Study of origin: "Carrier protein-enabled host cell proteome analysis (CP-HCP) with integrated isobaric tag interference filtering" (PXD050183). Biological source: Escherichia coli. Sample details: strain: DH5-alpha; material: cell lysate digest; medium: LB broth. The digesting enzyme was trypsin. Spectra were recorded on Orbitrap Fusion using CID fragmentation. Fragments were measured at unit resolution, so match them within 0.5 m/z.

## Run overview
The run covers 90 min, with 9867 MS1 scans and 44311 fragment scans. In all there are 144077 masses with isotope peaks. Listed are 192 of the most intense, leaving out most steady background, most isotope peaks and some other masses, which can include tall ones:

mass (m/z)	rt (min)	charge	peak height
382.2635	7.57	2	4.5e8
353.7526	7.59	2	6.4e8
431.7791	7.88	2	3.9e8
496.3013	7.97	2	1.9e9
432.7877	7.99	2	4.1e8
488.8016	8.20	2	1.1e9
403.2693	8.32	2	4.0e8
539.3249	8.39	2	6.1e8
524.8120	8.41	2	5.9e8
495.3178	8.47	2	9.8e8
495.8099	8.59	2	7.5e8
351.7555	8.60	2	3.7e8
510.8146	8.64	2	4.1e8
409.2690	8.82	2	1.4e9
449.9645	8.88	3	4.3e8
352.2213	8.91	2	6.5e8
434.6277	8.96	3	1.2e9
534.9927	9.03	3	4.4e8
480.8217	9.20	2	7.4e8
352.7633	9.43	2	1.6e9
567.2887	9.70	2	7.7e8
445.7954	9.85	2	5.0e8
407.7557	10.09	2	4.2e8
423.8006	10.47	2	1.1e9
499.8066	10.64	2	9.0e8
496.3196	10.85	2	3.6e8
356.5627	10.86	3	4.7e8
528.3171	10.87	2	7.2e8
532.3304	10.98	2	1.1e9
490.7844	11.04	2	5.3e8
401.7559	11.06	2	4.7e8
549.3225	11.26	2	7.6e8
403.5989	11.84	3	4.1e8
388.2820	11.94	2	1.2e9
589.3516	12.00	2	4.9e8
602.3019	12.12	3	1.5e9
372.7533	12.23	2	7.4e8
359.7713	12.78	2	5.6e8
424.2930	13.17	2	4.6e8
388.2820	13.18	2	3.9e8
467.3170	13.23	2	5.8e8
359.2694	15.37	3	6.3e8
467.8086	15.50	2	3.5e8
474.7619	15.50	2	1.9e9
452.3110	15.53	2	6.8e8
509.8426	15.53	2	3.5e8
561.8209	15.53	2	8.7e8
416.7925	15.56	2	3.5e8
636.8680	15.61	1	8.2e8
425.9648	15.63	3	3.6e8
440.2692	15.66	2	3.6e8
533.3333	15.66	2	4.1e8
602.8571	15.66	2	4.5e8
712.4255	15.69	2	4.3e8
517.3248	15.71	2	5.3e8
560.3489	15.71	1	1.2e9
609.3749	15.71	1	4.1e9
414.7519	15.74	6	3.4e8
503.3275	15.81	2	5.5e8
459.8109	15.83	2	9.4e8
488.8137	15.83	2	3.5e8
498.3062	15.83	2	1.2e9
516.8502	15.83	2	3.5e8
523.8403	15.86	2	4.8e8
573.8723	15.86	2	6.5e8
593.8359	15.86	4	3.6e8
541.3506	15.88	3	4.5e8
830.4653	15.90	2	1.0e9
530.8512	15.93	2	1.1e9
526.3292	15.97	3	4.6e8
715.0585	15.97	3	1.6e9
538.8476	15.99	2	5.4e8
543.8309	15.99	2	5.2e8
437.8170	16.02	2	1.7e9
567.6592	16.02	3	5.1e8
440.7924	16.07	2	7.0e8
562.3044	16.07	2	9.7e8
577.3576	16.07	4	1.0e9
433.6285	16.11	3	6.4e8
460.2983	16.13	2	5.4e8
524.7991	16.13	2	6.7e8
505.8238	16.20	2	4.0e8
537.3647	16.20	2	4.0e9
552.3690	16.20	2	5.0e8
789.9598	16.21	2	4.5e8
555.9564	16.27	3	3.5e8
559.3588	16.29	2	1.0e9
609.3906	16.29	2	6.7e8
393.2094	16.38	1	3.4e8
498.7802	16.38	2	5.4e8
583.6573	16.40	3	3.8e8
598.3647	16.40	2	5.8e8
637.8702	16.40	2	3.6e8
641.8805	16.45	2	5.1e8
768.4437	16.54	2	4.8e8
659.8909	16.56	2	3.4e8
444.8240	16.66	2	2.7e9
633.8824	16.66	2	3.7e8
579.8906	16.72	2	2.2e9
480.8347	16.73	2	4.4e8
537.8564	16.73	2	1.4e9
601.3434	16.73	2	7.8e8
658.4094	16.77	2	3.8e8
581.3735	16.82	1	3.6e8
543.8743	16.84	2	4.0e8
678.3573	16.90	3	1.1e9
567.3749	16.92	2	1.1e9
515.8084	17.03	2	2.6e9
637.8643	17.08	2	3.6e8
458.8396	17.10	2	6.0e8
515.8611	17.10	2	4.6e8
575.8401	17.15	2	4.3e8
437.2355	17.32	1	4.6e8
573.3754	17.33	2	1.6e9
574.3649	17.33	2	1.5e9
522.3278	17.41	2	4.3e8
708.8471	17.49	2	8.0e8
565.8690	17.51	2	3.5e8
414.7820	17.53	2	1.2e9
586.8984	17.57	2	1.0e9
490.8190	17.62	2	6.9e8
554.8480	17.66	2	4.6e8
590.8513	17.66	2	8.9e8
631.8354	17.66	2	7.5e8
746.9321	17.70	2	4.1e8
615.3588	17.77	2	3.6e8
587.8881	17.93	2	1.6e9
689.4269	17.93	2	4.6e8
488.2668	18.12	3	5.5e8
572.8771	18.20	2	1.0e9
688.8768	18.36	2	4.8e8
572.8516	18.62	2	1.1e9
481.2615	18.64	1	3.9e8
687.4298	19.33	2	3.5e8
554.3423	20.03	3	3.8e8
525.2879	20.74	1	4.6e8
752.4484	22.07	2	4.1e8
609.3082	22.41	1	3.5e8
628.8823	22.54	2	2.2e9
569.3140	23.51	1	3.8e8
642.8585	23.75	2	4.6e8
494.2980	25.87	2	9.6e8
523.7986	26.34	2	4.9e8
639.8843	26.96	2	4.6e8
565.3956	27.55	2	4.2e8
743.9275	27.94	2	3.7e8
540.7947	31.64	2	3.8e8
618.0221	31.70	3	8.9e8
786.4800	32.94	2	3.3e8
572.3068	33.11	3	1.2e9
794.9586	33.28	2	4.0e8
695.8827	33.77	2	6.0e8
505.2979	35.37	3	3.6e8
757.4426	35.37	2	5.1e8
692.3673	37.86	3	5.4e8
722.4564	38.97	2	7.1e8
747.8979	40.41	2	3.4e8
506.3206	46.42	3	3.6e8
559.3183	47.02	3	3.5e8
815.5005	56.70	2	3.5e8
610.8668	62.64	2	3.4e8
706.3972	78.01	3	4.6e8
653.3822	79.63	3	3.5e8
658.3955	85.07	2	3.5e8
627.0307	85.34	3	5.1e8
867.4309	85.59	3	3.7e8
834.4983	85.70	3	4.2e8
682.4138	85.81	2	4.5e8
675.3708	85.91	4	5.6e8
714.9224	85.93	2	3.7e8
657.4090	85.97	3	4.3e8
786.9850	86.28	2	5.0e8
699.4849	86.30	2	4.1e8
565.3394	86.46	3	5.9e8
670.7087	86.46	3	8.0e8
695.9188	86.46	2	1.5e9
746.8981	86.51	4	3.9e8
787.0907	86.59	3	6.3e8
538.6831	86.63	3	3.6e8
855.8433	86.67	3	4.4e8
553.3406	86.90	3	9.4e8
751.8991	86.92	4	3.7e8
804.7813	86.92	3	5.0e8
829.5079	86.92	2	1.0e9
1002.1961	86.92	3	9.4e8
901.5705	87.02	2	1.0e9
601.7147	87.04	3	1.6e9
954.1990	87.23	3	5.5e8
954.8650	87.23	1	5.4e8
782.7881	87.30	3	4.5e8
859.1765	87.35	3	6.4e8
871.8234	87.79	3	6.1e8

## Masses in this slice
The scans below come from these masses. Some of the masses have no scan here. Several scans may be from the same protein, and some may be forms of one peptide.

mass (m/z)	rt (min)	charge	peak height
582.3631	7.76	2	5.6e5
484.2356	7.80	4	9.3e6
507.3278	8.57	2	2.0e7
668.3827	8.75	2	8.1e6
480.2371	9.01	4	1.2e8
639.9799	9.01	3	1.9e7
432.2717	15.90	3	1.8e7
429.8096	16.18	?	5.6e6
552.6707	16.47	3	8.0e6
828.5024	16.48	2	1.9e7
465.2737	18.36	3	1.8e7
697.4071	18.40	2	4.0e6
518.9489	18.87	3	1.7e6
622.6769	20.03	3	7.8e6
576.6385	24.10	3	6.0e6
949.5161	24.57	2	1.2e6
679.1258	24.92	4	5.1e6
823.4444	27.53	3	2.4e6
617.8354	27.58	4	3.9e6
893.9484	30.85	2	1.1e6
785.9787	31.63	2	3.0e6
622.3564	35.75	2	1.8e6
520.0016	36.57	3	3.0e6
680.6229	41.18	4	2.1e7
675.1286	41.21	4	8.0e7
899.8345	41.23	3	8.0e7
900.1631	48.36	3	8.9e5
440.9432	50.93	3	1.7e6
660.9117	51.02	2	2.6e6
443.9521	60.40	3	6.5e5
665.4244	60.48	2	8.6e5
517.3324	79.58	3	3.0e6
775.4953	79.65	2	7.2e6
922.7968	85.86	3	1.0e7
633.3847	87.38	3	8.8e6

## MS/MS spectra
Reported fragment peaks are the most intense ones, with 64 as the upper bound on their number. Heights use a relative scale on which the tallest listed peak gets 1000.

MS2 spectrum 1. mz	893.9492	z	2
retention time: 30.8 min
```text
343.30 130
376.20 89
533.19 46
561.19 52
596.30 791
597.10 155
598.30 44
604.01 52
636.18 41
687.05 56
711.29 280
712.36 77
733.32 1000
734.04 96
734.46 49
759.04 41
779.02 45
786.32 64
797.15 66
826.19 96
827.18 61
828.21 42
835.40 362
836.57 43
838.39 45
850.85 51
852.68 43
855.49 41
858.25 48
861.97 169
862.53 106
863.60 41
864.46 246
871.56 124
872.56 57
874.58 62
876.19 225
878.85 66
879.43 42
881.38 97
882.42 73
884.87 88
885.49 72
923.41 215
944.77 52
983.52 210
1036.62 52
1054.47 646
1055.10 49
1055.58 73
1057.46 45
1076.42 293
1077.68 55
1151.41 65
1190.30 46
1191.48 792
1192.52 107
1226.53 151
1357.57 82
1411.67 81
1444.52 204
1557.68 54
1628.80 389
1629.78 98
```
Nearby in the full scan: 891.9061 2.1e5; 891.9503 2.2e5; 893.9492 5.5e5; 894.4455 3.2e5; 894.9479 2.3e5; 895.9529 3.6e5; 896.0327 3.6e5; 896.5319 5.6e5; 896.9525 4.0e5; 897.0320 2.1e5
Peak identities: y1 (376.20), y3 (596.30), y4 (711.29), y5 (826.19), y6 (923.41), y7 (1054.47), y9 (1226.53), y10 (1357.57), y11 (1444.52), b1 (343.30), b3 (561.19), b5 (733.32), b6 (864.46), b8 (1076.42), b9 (1191.48), b11 (1411.67), y8-18 (1151.41), a3 (533.19), precursor-18^2 (884.87), y4 13C (712.36), y5 13C (827.18), b9 13C (1192.52)
Leading candidate: (+229.16)-ISMGDMPDDGYK(+229.16)
Confidence: secure
Also possible: none found
Protein: Putative glucose-6-phosphate 1-epimerase (yeaD, P39173)

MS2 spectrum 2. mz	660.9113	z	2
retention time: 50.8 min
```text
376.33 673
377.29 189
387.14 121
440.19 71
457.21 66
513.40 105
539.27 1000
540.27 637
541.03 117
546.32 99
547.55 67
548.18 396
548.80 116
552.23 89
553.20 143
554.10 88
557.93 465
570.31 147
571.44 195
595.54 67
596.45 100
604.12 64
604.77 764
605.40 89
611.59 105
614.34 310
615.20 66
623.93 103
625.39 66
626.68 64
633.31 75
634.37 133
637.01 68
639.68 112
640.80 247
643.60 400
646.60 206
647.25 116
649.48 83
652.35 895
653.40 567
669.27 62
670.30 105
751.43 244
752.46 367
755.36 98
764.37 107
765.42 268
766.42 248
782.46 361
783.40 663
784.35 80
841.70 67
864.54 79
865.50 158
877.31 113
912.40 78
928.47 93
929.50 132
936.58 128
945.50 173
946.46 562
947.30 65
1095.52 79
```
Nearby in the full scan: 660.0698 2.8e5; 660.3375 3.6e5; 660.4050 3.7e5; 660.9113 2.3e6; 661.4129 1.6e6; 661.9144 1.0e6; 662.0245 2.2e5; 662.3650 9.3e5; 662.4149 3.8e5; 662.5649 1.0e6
Peak identities: y1 (376.33), y2 (539.27), y4 (751.43), y5 (864.54), b5 (457.21), b6 (570.31), b7 (669.27), b8 (782.46), b9 (945.50), y3-18 (634.37), b5-17 (440.19), b6-18 (552.23), b6-17 (553.20), b8-18 (764.37), b8-17 (765.42), b9-17 (928.47), y1 13C (377.29)
Leading candidate: SANIALVLYK(+229.16)
Confidence: secure
Also possible: none found
Protein: Large ribosomal subunit protein uL2 (rplB, P60424)

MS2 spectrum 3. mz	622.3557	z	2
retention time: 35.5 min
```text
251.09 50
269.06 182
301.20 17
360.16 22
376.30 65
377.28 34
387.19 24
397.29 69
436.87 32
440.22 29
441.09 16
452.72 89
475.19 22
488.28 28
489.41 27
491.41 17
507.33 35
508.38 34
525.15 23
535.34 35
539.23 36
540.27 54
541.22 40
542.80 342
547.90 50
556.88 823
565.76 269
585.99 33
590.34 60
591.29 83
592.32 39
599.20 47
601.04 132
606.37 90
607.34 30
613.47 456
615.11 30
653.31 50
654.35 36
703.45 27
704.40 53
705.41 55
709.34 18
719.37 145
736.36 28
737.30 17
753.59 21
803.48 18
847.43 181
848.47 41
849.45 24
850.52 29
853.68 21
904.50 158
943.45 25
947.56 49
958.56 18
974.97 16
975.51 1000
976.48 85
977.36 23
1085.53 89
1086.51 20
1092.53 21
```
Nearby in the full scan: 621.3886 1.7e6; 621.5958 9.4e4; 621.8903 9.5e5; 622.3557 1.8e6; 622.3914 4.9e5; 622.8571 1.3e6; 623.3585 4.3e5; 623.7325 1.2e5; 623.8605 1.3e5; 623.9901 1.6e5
Peak identities: y2 (269.06), y4 (397.29), y9 (943.45), b1 (301.20), b3 (535.34), b4 (606.37), b5 (719.37), b6 (847.43), b7 (904.50), b8 (975.51), b9^2 (556.88), y2-18 (251.09), a2 (360.16), a8 (947.56), precursor-18^2 (613.47), b4 13C (607.34), b6 13C (848.47), b8 13C (976.48)
Leading candidate: (+229.16)-ASFALQGAHL
Confidence: secure
Also possible: none found
Protein: Putative glucose-6-phosphate 1-epimerase (yeaD, P39173)

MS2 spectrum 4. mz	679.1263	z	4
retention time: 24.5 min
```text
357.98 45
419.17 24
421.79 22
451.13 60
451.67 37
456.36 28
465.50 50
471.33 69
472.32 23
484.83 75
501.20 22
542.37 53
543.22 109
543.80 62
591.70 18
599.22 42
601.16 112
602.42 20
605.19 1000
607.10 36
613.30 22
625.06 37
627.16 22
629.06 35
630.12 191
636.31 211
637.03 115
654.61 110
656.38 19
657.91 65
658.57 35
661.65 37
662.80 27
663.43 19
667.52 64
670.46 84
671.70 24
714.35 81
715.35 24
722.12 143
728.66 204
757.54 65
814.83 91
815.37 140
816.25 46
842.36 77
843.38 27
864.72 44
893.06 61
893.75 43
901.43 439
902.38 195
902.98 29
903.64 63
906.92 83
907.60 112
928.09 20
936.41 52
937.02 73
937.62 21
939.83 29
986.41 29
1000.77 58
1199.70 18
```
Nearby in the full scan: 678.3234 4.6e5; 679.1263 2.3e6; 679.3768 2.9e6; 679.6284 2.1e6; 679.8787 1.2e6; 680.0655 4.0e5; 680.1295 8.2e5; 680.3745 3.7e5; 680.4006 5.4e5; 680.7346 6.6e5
Peak identities: y3 (419.17), y8 (901.43), y9^2 (630.12), y11^2 (722.12), y12^2 (757.54), y13^2 (815.37), y15^2 (893.06), y16^2 (936.41), b4 (601.16), b5 (714.35), b6 (842.36), b8 (986.41), b9^2 (543.22), b11^2 (636.31), b13^2 (728.66), b14^2 (906.92), b14^3 (605.19), b5 13C (715.35), b6 13C (843.38), y8 13C (902.38)
Leading candidate: (+229.16)-AGDQIQSGVDAAIK(+229.16)PGNTLPM(+15.99)R
Confidence: secure
Also possible: none found
Protein: Large ribosomal subunit protein uL2 (rplB, P60424)

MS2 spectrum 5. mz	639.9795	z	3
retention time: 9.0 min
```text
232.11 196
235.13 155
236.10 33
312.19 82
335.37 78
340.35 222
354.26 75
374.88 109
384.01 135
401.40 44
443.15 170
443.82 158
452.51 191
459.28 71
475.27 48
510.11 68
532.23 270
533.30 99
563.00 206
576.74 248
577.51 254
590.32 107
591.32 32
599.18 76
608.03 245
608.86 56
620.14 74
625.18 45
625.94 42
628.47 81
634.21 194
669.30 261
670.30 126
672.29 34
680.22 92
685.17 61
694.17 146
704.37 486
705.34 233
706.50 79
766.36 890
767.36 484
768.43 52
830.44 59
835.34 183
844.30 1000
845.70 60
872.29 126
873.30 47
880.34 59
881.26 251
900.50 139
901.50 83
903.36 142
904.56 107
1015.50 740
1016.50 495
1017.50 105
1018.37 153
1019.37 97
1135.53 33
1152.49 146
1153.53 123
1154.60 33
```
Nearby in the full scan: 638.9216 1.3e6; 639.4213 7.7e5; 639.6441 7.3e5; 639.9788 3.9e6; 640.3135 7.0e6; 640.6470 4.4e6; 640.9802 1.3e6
Peak identities: y2 (232.11), y5 (475.27), y6 (532.23), y7 (669.30), y7^2 (335.37), y8 (766.36), y8^2 (384.01), y9 (903.36), y9^2 (452.51), y10 (1018.37), y10^3 (340.35), y12^2 (608.03), b3 (459.28), b4 (590.32), b5 (704.37), b7 (900.50), b8 (1015.50), b9 (1152.49), b9^2 (576.74), b10^2 (625.18), b11^2 (694.17), b15^2 (844.30), b15^3 (563.00), b16^2 (872.29), b9-17 (1135.53), b15-17^2 or b15-18^2 (835.34), precursor-18^3 (634.21), y6 13C (533.30), b4 13C (591.32), y7 13C (670.30), b5 13C (705.34), y8 13C (767.36), b7 13C (901.50), b8 13C (1016.50), y10 13C (1019.37), b9 13C (1153.53)
Leading candidate: (+229.16)-GTAMNPVDHPHGGGEGR
Confidence: secure
Also possible: none found
Protein: Large ribosomal subunit protein uL2 (rplB, P60424)

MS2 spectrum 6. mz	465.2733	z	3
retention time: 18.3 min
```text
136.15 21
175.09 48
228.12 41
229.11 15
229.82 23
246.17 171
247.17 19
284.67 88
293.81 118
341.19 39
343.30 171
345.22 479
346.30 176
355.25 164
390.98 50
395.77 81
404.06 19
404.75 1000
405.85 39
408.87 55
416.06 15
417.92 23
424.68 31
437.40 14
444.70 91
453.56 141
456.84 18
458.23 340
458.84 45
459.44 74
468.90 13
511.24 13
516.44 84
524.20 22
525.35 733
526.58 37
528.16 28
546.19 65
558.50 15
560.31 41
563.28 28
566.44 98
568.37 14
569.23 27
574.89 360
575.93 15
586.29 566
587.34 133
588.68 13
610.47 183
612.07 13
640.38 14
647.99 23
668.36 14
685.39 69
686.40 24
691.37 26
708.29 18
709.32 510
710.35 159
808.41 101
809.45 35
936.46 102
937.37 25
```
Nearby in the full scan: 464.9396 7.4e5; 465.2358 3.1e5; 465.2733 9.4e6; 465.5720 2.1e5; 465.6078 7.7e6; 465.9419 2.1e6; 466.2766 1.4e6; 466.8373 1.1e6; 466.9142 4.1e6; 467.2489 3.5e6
Peak identities: y1 (175.09), y2 (246.17), y3 (345.22), y4 (458.23), y4^2 (229.82), y5 (586.29), y5^2 (293.81), y6 (685.39), y6^2 (343.30), y7^2 (424.68), b4 (546.19), b5 (709.32), b5^2 (355.25), b6 (808.41), b6^2 (404.75), b7 (936.46), b8^2 (525.35), b9^2 (574.89), b10^2 (610.47), y2-18 (228.12), b5-18 (691.37), b6-18^2 (395.77), b8-18^2 (516.44), imm Y (136.15), y5 13C (587.34), y6 13C (686.40), b5 13C (710.35), b6 13C (809.45), b7 13C (937.37)
Leading candidate: (+229.16)-SAGTYVQIVAR
Confidence: secure
Also possible: none found
Protein: Large ribosomal subunit protein uL2 (rplB, P60424)

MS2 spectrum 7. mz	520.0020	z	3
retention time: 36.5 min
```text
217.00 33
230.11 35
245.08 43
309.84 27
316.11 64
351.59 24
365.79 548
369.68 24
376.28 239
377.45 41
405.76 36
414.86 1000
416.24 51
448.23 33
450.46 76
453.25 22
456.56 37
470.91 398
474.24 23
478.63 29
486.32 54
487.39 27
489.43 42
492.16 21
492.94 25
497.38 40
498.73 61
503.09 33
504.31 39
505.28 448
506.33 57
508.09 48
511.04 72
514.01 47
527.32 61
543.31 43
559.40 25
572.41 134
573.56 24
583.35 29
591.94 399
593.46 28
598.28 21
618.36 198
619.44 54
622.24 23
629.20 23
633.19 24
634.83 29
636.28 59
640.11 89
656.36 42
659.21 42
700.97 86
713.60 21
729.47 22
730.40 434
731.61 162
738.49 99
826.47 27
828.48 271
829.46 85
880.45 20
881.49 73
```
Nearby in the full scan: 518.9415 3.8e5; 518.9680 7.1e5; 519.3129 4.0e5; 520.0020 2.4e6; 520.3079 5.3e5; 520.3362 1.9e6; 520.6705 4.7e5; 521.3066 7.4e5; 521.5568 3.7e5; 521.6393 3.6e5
Peak identities: y1 (376.28), y2 (505.28), y3 (618.36), y5 (828.48), y5^2 (414.86), y8^2 (572.41), b5 (730.40), b5^2 (365.79), b7^2 (470.91), b8^2 (527.32), b9^2 (591.94), y1 13C (377.45), y2 13C (506.33), y3 13C (619.44), y5 13C (829.46)
Leading candidate: GK(+229.16)PFAPLLEK(+229.16)
Confidence: secure
Also possible: none found
Protein: Large ribosomal subunit protein uL2 (rplB, P60424)

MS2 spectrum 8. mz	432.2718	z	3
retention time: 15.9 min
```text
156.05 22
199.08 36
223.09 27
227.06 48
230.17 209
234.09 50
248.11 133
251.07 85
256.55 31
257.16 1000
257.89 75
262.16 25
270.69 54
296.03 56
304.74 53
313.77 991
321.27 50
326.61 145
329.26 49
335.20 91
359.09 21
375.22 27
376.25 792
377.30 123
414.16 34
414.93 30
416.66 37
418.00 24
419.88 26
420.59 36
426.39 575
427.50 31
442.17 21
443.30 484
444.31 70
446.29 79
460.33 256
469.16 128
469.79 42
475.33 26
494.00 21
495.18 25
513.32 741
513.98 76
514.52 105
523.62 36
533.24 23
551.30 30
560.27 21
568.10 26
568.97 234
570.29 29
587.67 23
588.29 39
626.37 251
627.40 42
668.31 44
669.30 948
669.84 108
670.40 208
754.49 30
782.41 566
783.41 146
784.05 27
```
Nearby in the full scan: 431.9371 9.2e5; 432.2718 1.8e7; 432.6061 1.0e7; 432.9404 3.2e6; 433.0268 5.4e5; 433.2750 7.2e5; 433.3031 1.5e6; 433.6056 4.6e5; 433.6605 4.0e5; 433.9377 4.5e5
Peak identities: y1 (376.25), y2 (513.32), y2^2 (257.16), y3 (626.37), y3^2 (313.77), b1 (329.26), b2 (443.30), b4 (669.30), b4^2 (335.20), b5 (782.41), b6^2 (460.33), b4-18^2 or b4-17^2 (326.61), precursor-18^3 (426.39), y1 13C (377.30), b2 13C (444.31), y3 13C (627.40), b5 13C (783.41)
Leading candidate: (+229.16)-VNPELHK(+229.16)
Confidence: secure
Also possible: none found
Protein: Large ribosomal subunit protein uL2 (rplB, P60424)

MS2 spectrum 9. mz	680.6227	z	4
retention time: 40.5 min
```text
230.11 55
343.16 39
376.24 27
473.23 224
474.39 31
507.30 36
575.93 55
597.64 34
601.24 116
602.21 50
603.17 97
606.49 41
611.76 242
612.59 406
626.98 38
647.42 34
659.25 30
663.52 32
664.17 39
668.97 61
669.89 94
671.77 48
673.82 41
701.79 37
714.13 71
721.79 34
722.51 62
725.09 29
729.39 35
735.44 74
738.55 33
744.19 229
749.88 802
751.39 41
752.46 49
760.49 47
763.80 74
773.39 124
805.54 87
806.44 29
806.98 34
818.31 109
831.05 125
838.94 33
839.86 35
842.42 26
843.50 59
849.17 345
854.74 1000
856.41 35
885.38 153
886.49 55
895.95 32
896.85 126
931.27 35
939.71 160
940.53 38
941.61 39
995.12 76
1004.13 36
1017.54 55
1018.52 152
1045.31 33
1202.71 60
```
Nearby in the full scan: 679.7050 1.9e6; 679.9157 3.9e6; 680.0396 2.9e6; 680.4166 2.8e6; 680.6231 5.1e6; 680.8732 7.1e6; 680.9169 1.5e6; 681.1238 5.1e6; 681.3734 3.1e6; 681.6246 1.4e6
Peak identities: -
Leading candidate: no confident match

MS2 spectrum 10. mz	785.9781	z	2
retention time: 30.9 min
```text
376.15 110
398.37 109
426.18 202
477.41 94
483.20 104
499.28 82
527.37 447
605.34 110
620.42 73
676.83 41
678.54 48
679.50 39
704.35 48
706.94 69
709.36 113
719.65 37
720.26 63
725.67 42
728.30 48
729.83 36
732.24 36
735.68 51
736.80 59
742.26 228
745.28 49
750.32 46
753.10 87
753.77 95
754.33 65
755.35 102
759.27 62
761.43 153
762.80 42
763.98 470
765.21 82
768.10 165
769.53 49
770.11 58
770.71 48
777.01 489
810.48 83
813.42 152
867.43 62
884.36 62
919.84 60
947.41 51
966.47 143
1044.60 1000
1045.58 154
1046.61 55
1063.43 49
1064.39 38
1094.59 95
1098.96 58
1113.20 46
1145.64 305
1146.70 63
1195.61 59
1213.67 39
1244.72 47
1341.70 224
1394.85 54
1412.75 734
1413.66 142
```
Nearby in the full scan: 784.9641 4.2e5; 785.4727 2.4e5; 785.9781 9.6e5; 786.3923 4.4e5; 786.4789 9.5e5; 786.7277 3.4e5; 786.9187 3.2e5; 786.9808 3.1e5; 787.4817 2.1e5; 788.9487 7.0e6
Peak identities: y1 (376.15), y2 (477.41), y3 (605.34), y4 (704.35), y5 (761.43), y7 (1044.60), y8 (1145.64), y9 (1244.72), b2 (426.18), b3 (527.37), b5 (810.48), b6 (867.43), b7 (966.47), b8 (1094.59), b9 (1195.61), a2 (398.37), a3 (499.28), precursor-18^2 (777.01), y7 13C (1045.58), y8 13C (1146.70)
Leading candidate: (+229.16)-PVTPWGVQTK(+229.16)
Confidence: secure
Also possible: none found
Protein: Large ribosomal subunit protein uL2 (rplB, P60424)

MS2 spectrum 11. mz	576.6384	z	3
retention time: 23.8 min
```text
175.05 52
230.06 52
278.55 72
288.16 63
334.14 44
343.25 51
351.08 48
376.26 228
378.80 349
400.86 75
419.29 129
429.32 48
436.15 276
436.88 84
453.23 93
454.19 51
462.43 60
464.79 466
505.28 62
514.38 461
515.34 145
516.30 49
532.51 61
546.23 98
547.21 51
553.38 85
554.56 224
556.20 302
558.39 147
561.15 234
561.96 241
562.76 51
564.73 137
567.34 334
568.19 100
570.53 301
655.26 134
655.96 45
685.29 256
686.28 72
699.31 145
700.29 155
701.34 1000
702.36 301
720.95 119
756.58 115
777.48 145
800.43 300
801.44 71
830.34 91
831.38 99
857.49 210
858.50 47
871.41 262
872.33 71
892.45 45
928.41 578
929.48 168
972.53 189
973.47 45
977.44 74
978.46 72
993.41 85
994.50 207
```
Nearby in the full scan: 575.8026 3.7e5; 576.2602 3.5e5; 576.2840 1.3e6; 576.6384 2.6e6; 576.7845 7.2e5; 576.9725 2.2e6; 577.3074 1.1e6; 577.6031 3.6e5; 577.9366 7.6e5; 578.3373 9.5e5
Peak identities: y1 (175.05), y2 (288.16), y3 (419.29), y4 (556.20), y4^2 (278.55), y5 (685.29), y6^2 (378.80), y7 (871.41), y7^2 (436.15), y8 (928.41), y8^2 (464.79), y9^2 (514.38), b5 (701.34), b6 (800.43), b7 (857.49), b7^2 (429.32), b8 (972.53), b12^2 (720.95), b13^2 (777.48), y9-18^2 (505.28), precursor-18^3 (570.53), y5 13C (686.28), b5 13C (702.36), b6 13C (801.44), b7 13C (858.50), y7 13C (872.33), y8 13C (929.48), b8 13C (973.47)
Leading candidate: (+229.16)-ATLGEVGN(+0.98)AEHMLR
Confidence: secure
Also possible: none found
Protein: Large ribosomal subunit protein uL2 (rplB, P60424)

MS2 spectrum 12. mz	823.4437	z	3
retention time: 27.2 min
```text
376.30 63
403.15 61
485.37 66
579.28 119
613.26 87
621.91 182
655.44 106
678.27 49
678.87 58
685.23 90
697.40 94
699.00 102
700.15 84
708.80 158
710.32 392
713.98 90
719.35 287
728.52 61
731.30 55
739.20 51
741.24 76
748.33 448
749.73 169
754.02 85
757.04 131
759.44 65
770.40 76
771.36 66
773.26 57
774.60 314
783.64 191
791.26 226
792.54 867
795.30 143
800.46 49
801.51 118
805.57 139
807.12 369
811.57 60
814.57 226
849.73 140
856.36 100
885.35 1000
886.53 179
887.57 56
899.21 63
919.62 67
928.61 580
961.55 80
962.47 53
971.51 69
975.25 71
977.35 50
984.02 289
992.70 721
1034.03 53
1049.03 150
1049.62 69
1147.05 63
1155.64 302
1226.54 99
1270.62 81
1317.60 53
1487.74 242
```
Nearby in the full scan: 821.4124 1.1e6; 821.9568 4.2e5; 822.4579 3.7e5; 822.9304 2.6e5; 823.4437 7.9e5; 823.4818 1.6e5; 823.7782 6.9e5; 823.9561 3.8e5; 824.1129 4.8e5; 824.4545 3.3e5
Peak identities: y3 (403.15), y6 (731.30), y9^2 (621.91), y11^2 (713.98), y12^2 (749.73), y13^2 (807.12), y16^2 (928.61), y17^2 (992.70), y18^2 (1049.03), b5 (485.37), b6 (613.26), b9 (856.36), b10 (971.51), b13 (1226.54), b14^2 (792.54), b18^2 (977.35), y7-18 (770.40), y16-18^2 (919.62), b8-18 (739.20), b14-18^2 (783.64), y8 or y15^2 (885.35), y17-17^2 or y17-18^2 (984.02)
Leading candidate: AGDQIQSGVDAAIK(+229.16)PGNTLPMR
Confidence: secure
Also possible: none found
Protein: Large ribosomal subunit protein uL2 (rplB, P60424)

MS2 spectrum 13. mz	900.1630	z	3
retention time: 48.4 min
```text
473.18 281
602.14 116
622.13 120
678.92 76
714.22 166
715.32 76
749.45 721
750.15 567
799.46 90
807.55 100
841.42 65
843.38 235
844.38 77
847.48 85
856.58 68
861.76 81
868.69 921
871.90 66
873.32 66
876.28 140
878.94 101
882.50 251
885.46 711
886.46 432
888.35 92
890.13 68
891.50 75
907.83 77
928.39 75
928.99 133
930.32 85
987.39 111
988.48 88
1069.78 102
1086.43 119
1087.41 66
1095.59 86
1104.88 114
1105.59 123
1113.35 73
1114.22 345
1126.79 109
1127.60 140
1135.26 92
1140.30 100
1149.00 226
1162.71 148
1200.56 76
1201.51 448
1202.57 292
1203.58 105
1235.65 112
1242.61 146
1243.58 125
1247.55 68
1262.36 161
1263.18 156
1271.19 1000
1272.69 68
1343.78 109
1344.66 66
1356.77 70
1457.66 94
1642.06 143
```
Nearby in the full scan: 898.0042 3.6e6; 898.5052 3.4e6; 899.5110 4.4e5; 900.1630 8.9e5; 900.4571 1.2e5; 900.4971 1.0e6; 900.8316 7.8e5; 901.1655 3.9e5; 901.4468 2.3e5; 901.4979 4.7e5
Relative to scan 12, this peptide measures about 230.16 Da heavier. Recurring here: that scan's y12^2 and y16^2. Moved by the same mass: scan 12's b5 to 715.32, b6 to 843.38, b9 to 1086.43, b10 to 1201.51.
Peak identities: y8 (885.46), y9 (1242.61), y12^2 (749.45), y14^2 (856.58), y16^2 (928.99), y19^2 (1113.35), b3 (473.18), b4 (602.14), b5 (715.32), b6 (843.38), b7 (930.32), b8 (987.39), b9 (1086.43), b10 (1201.51), b11 (1272.69), b19^2 (1149.00), y14-18^2 (847.48), y11^2 or y6-17 (714.22), b6 13C (844.38), y8 13C (886.46), b8 13C (988.48), b9 13C (1087.41), b10 13C (1202.57), y9 13C (1243.58)
Leading candidate: (+229.16)-AGDQ(+0.98)IQSGVDAAIK(+229.16)PGNTLPMR
Confidence: probable
Also possible: (+229.16)-AGDQIQ(+0.98)SGVDAAIK(+229.16)PGNTLPMR - outside chance
The peaks do not settle the modification site.
Protein: Large ribosomal subunit protein uL2 (rplB, P60424)

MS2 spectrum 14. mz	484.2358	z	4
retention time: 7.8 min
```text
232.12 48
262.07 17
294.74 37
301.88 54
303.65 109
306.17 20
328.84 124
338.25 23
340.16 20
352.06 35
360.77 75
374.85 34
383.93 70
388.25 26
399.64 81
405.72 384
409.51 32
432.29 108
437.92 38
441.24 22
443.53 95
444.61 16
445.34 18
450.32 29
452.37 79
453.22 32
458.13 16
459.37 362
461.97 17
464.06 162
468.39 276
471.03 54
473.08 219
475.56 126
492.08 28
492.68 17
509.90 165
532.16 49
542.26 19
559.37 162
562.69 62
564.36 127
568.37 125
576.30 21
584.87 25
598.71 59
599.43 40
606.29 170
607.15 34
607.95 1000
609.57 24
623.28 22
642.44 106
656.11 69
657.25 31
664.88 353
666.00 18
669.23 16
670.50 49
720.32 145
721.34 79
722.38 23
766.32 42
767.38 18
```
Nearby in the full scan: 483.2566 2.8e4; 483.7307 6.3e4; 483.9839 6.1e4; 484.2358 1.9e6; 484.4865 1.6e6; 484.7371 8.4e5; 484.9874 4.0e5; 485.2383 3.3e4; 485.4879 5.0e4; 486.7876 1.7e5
Compared with scan 5, the neutral mass is about 16.00 Da heavier. Shared peaks include scan 5's b3, y2, y6, y8, y9^2 and y12^2. Moved by the same mass, divided by the ion's charge: that scan's b4 to 606.29, b5 to 720.32, b9^2 to 584.87, b15^3 to 568.37.
Peak identities: y2 (232.12), y6 (532.16), y8 (766.32), y9^2 (452.37), y10^2 (509.90), y11^2 (559.37), y12^2 (607.95), y12^3 (405.72), y13^2 (664.88), b2 (388.25), b3 (459.37), b4 (606.29), b4^2 (303.65), b5 (720.32), b9^2 (584.87), b11^3 (468.39), b15^3 (568.37), b3-18 (441.24), b4 13C (607.15), b5 13C (721.34), y8 13C (767.38)
Leading candidate: (+229.16)-GTAM(+15.99)NPVDHPHGGGEGR
Confidence: secure
Also possible: none found
Protein: Large ribosomal subunit protein uL2 (rplB, P60424)

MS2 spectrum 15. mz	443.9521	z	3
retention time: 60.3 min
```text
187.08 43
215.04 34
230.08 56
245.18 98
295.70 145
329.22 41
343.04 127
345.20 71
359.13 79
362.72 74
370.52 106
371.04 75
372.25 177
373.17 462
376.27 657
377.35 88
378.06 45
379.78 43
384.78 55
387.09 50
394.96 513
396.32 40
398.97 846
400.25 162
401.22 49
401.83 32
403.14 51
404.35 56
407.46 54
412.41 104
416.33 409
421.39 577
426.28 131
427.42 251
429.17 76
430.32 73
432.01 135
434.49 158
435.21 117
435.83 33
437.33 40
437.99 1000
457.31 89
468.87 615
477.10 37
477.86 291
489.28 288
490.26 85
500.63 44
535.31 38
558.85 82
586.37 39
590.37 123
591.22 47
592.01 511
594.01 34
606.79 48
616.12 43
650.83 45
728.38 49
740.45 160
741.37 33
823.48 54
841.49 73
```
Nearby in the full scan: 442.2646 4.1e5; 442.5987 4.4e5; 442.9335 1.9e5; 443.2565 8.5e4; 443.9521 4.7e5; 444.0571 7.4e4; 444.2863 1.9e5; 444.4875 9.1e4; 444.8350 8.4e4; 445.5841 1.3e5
Peak identities: y1 (376.27), y2 (489.28), y2^2 (245.18), y3 (590.37), y3^2 (295.70), y5^2 (437.33), b2 (457.31), b4 (740.45), b4^2 (370.52), b5 (841.49), b5^2 (421.39), b6^2 (477.86), b5-18^2 (412.41), b6-18^2 (468.87), y1 13C (377.35), y2 13C (490.26), y3 13C (591.22), b4 13C (741.37)
Leading candidate: (+229.16)-NLPWTLK(+229.16)
Confidence: probable
Also possible: none found
Protein: Putative glucose-6-phosphate 1-epimerase (yeaD, P39173)

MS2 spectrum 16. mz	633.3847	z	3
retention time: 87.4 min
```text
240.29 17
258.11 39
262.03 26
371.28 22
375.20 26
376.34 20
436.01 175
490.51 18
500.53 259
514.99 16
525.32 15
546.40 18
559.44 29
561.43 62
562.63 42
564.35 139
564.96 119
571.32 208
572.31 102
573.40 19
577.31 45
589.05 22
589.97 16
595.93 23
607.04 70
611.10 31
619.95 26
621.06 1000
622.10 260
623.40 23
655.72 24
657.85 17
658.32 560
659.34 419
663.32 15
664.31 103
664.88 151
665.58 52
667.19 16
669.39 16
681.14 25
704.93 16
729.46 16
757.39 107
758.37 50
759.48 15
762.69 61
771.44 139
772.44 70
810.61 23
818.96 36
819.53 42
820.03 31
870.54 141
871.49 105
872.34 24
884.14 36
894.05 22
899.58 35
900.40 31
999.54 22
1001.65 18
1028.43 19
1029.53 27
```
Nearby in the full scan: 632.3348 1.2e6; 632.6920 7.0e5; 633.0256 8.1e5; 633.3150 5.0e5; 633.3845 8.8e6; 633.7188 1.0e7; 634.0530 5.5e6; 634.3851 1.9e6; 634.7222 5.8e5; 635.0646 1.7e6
Peak identities: y2 (262.03), y3 (375.20), y5 (571.32), y6 (658.32), y7 (771.44), y8 (899.58), b3 (561.43), b5 (757.39), b6 (870.54), b6^2 (436.01), b7 (999.54), b7^2 (500.53), b8^2 (564.35), b10^2 (664.88), b13^2 (818.96), y11^2 or b9^2 (621.06), y5 13C (572.31), b5 13C (758.37), y7 13C (772.44)
Leading candidate: (+229.16)-FALPVIEQISPVLSR
Confidence: secure
Also possible: none found
Protein: Putative glucose-6-phosphate 1-epimerase (yeaD, P39173)

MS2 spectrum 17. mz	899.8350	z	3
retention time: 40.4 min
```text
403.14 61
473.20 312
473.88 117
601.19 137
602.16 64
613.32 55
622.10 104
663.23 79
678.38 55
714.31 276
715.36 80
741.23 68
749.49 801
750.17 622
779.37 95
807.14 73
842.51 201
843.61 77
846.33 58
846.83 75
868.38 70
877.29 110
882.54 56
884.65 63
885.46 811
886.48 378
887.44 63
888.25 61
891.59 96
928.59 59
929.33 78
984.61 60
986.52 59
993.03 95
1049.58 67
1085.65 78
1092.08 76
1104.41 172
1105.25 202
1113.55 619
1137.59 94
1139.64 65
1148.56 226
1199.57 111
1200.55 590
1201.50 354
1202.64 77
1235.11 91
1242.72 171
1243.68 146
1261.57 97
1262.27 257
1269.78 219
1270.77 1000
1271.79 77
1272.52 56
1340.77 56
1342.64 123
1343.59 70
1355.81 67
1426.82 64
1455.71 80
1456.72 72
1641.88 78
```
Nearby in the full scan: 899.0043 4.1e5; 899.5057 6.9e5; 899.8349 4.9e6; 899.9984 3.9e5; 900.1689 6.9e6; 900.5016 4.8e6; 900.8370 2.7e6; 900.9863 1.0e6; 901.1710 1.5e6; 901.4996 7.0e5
Against scan 12, this peptide measures about 229.17 Da heavier. Recurring here: that scan's y3, y9^2, y12^2, y13^2, y16^2 and y17^2. Shifted by that mass: that scan's b5 to 714.31, b6 to 842.51, b9 to 1085.65, b10 to 1200.55, b13 to 1455.71.
Peak identities: y3 (403.14), y8 (885.46), y9 (1242.72), y9^2 (622.10), y10 (1355.81), y10^2 (678.38), y11 (1426.82), y12^2 (749.49), y13^2 (807.14), y16^2 (928.59), y17^2 (993.03), y18^2 (1049.58), y19^2 (1113.55), y21^2 (1199.57), b3 (473.20), b4 (601.19), b5 (714.31), b6 (842.51), b7 (929.33), b8 (986.52), b9 (1085.65), b10 (1200.55), b12 (1342.64), b13 (1455.71), b18^2 (1092.08), b19^2 (1148.56), b21^2 (1262.27), y8-17 (868.38), b4 13C (602.16), b5 13C (715.36), b6 13C (843.61), y8 13C (886.48), b10 13C (1201.50), y9 13C (1243.68), b12 13C (1343.59), b13 13C (1456.72)
Leading candidate: (+229.16)-AGDQIQSGVDAAIK(+229.16)PGNTLPMR
Confidence: secure
Also possible: none found
Protein: Large ribosomal subunit protein uL2 (rplB, P60424)

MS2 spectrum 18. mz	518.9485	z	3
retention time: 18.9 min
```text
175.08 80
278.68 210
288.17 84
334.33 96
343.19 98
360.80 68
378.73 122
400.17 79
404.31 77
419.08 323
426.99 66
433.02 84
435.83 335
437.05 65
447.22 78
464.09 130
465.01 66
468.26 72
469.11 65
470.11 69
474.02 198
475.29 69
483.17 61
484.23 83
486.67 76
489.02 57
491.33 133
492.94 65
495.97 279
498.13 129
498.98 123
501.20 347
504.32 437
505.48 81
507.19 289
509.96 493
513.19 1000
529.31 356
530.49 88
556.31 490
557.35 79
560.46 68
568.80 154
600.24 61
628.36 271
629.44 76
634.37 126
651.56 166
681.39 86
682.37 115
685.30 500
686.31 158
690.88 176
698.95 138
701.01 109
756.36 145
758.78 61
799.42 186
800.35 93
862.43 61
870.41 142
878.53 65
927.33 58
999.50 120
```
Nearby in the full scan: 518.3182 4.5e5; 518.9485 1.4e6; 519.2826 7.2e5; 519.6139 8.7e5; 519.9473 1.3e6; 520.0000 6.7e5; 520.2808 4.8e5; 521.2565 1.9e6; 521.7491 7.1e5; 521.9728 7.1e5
Against scan 11, the neutral mass is about 173.07 Da lighter. The peaks in common include scan 11's y1, y2, y3, y4, y4^2, y5 and y6^2. Shifted by that mass, divided by the ion's charge: that scan's b8 to 799.42 (b6 here), b12^2 to 634.37 (b10^2 here), b13^2 to 690.88 (b11^2 here).
Peak identities: y1 (175.08), y2 (288.17), y3 (419.08), y4 (556.31), y4^2 (278.68), y5 (685.30), y6 (756.36), y6^2 (378.73), y8 (927.33), y8^2 (464.09), b1 (343.19), b3 (529.31), b4 (628.36), b6 (799.42), b8 (999.50), b9^2 (568.80), b10^2 (634.37), b11^2 (690.88), b8-18^2 (491.33), a3 (501.20), y7^2 or b7^2 (435.83), y7 or b7 (870.41), precursor-18^3 (513.19), b3 13C (530.49), y4 13C (557.35), b4 13C (629.44), y5 13C (686.31), b6 13C (800.35)
Leading candidate: (+229.16)-LGEVGNAEHMLR
Confidence: secure
Also possible: none found
Protein: Large ribosomal subunit protein uL2 (rplB, P60424)

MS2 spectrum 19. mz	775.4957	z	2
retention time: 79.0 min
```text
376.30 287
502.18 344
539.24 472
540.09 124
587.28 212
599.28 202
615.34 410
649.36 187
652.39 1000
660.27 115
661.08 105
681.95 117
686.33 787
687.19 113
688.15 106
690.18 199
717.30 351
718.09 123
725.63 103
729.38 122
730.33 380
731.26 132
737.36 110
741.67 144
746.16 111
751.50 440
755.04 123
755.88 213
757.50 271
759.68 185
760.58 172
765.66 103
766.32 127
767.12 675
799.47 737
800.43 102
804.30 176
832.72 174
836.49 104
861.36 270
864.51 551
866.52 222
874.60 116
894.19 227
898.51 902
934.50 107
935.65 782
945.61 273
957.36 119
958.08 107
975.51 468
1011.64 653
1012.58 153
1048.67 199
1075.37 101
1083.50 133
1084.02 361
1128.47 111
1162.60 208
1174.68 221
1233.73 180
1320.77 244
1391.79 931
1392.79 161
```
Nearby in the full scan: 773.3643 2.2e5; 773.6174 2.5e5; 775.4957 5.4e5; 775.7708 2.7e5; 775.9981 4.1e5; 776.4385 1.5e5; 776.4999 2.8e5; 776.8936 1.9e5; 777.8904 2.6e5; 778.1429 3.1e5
Against scan 2, the neutral mass is about 229.17 Da heavier. The peaks in common include that scan's y1, y2, y4 and y5. Shifted by that mass: scan 2's b5 to 686.33, b6 to 799.47, b7 to 898.51, b8 to 1011.64, b9 to 1174.68.
Peak identities: y1 (376.30), y2 (539.24), y3 (652.39), y4 (751.50), y5 (864.51), y6 (935.65), y7 (1048.67), y8 (1162.60), y9 (1233.73), b3 (502.18), b4 (615.34), b5 (686.33), b6 (799.47), b7 (898.51), b8 (1011.64), b9 (1174.68), a4 (587.28), precursor-18^2 (766.32), y2 13C (540.09), b5 13C (687.19), b6 13C (800.43), b8 13C (1012.58)
Leading candidate: (+229.16)-SANIALVLYK(+229.16)
Confidence: secure
Also possible: none found
Protein: Large ribosomal subunit protein uL2 (rplB, P60424)

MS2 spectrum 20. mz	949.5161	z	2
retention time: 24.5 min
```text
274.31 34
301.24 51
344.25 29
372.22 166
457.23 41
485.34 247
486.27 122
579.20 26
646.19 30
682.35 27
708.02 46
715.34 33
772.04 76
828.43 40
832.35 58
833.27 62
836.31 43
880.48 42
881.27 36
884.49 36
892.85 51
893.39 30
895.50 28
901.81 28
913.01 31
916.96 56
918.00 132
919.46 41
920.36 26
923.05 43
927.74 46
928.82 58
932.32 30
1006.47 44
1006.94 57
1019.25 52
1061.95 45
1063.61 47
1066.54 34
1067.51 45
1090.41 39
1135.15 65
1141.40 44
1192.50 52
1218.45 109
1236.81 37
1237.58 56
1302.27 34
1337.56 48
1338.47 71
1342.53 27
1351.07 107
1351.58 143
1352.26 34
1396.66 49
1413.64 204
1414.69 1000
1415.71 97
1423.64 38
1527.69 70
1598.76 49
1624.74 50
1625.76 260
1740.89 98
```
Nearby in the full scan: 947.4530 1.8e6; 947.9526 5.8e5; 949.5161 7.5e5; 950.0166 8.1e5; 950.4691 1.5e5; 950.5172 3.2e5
Peak identities: y2 (274.31), y8 (832.35), y15 (1413.64), b1 (301.24), b2 (372.22), b3 (485.34), b8 (880.48), b10 (1066.54), b12 (1236.81), b16 (1624.74), y15-17 (1396.66), b9-18 (919.46), b12-18 (1218.45), a2 (344.25), a3 (457.23), b9-18 13C (920.36)
Leading candidate: (+229.16)-AAIPVGAAGEGIGESDVR
Confidence: favoured
Also possible: none found
Protein: Regulator of ribonuclease activity A (rraA, P0A8R2), if the peptide is right

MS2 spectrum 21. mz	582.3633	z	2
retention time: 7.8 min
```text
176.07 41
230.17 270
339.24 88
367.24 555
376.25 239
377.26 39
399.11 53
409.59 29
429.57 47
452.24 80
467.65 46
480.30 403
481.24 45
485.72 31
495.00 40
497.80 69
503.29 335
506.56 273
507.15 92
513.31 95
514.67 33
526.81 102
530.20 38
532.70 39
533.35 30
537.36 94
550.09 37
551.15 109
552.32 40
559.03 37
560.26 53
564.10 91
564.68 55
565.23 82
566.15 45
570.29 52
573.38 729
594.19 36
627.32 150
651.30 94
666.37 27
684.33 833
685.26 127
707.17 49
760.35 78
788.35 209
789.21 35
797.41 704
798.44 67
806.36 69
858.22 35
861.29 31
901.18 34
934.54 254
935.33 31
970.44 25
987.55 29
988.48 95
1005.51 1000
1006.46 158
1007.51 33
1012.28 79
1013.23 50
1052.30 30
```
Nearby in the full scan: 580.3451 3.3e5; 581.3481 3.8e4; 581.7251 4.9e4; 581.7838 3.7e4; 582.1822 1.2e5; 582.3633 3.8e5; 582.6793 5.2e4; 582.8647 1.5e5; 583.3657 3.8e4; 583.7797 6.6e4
Peak identities: y1 (376.25), y2 (513.31), y3 (570.29), y4 (627.32), y5 (684.33), y6 (797.41), b1 (367.24), b2 (480.30), b3 (537.36), b4 (594.19), b5 (651.30), b6 (788.35), y5-18 (666.37), a1 (339.24), a2 (452.24), a6 (760.35), precursor-18^2 (573.38), y1 13C (377.26), b2 13C (481.24), y5 13C (685.26), b6 13C (789.21), y6 13C (798.44)
Leading candidate: (+229.16)-HIGGGHK(+229.16)
Confidence: probable
Also possible: none found
Protein: Large ribosomal subunit protein uL2 (rplB, P60424)

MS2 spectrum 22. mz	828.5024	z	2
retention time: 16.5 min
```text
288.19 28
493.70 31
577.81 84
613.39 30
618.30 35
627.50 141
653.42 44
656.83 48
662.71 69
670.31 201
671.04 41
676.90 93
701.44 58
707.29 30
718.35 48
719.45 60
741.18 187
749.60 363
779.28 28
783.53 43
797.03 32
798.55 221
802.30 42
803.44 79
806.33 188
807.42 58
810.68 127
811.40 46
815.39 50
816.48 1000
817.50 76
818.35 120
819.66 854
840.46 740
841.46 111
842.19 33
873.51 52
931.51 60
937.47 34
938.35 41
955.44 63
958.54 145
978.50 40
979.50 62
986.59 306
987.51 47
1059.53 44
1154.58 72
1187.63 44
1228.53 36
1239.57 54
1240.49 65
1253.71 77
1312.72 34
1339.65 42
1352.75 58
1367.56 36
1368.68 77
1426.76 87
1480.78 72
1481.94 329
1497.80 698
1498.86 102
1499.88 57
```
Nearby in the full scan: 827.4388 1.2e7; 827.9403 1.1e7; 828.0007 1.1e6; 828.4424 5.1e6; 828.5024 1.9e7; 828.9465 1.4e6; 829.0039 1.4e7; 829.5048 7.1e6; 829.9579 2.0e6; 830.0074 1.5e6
Peak identities: y6 (670.31), y7 (783.53), y8 (840.46), y9 (955.44), y10 (1312.72), y10^2 (656.83), b2 (701.44), b3 (816.48), b4 (873.51), b5 (986.59), b7 (1154.58), b7^2 (577.81), b8 (1253.71), b8^2 (627.50), b9 (1352.75), b9^2 (676.90), b10 (1481.94), y6-17 (653.42), y9-18 (937.47), b3-18 (798.55), a5 (958.54), precursor-18^2 (819.66), b3 13C (817.50), y8 13C (841.46), b5 13C (987.51)
Leading candidate: (+229.16)-NK(+229.16)DGIPAVVER
Confidence: secure
Also possible: none found
Protein: Large ribosomal subunit protein uL2 (rplB, P60424)

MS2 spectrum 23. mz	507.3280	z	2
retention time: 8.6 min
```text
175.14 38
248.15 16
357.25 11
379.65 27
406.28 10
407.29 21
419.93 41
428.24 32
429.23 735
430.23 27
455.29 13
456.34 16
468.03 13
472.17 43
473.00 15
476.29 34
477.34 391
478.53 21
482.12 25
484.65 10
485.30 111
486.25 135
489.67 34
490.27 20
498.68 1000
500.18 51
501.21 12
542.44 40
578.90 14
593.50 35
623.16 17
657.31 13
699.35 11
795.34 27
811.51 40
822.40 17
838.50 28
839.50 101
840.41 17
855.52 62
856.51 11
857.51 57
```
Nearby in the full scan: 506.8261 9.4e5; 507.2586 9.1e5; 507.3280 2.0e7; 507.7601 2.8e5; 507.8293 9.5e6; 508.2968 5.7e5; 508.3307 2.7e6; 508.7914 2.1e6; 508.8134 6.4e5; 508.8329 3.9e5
Peak identities: -
Leading candidate: not identified

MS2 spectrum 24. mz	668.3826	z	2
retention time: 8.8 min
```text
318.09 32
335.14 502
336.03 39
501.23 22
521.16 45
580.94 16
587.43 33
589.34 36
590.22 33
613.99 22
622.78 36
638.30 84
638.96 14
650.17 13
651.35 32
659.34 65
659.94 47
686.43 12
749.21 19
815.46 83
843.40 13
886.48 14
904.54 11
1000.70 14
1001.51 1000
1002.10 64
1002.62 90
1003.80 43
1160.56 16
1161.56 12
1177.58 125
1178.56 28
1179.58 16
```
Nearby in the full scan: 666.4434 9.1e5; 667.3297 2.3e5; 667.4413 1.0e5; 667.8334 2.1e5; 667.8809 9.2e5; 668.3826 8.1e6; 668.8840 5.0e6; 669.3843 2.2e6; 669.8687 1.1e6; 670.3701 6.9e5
Peak identities: y2 (335.14), y4 (521.16), b1 (587.43), b2 (686.43), b3 (815.46), b4 (886.48), b5 (1001.51), b5^2 (501.23), y2-17 (318.09), precursor-18^2 (659.34)
Leading candidate: (+229.16)-K(+229.16)VEADC(+57.02)R
Confidence: secure
Also possible: none found
Protein: Large ribosomal subunit protein uL2 (rplB, P60424)

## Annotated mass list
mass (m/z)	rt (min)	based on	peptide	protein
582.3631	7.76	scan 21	(+229.16)-HIGGGHK(+229.16)	rplB
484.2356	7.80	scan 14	(+229.16)-GTAM(+15.99)NPVDHPHGGGEGR	rplB
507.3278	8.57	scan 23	unassigned	-
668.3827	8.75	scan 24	(+229.16)-K(+229.16)VEADC(+57.02)R	rplB
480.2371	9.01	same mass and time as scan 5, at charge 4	(+229.16)-GTAMNPVDHPHGGGEGR	rplB
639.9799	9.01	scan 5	(+229.16)-GTAMNPVDHPHGGGEGR	rplB
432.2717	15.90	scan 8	(+229.16)-VNPELHK(+229.16)	rplB
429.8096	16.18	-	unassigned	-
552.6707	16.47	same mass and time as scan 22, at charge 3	(+229.16)-NK(+229.16)DGIPAVVER	rplB
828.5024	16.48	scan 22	(+229.16)-NK(+229.16)DGIPAVVER	rplB
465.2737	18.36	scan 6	(+229.16)-SAGTYVQIVAR	rplB
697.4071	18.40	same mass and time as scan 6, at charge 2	(+229.16)-SAGTYVQIVAR	rplB
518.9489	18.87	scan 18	(+229.16)-LGEVGNAEHMLR	rplB
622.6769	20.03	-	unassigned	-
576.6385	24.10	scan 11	(+229.16)-ATLGEVGN(+0.98)AEHMLR	rplB
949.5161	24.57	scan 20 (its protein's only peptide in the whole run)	(+229.16)-AAIPVGAAGEGIGESDVR (uncertain)	rraA, if the peptide is right (rests on one peptide)
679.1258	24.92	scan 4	(+229.16)-AGDQIQSGVDAAIK(+229.16)PGNTLPM(+15.99)R	rplB
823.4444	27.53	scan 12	AGDQIQSGVDAAIK(+229.16)PGNTLPMR	rplB
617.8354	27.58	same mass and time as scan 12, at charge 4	AGDQIQSGVDAAIK(+229.16)PGNTLPMR	rplB
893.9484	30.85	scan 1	(+229.16)-ISMGDMPDDGYK(+229.16)	yeaD
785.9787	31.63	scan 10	(+229.16)-PVTPWGVQTK(+229.16)	rplB
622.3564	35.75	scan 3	(+229.16)-ASFALQGAHL	yeaD
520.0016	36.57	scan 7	GK(+229.16)PFAPLLEK(+229.16)	rplB
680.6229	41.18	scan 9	unassigned	-
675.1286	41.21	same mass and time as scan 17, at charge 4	(+229.16)-AGDQIQSGVDAAIK(+229.16)PGNTLPMR	rplB
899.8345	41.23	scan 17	(+229.16)-AGDQIQSGVDAAIK(+229.16)PGNTLPMR	rplB
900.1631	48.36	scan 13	(+229.16)-AGDQ(+0.98)IQSGVDAAIK(+229.16)PGNTLPMR (site uncertain)	rplB
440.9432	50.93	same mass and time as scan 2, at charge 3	SANIALVLYK(+229.16)	rplB
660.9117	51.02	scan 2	SANIALVLYK(+229.16)	rplB
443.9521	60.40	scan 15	(+229.16)-NLPWTLK(+229.16)	yeaD
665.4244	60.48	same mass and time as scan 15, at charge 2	(+229.16)-NLPWTLK(+229.16)	yeaD
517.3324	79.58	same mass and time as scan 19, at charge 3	(+229.16)-SANIALVLYK(+229.16)	rplB
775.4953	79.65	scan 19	(+229.16)-SANIALVLYK(+229.16)	rplB
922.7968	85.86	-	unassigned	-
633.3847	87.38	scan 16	(+229.16)-FALPVIEQISPVLSR	yeaD

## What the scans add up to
- Scans 1, 3, 15 and 16: 4 peptides of Putative glucose-6-phosphate 1-epimerase (yeaD, P39173). These scans cover residues 6-20, 38-47, 100-106 and 250-261 of its 294 residues.
- Scans 2, 4, 5, 6, 7, 8, 10, 11, 12, 13, 14, 17, 18, 19, 21, 22 and 24: 12 peptides of Large ribosomal subunit protein uL2 (rplB, P60424). These scans cover residues 20-36, 53-59, 70-80, 88-97, 112-133, 157-167, 183-203, 222-238 and 244-253 of its 273 residues.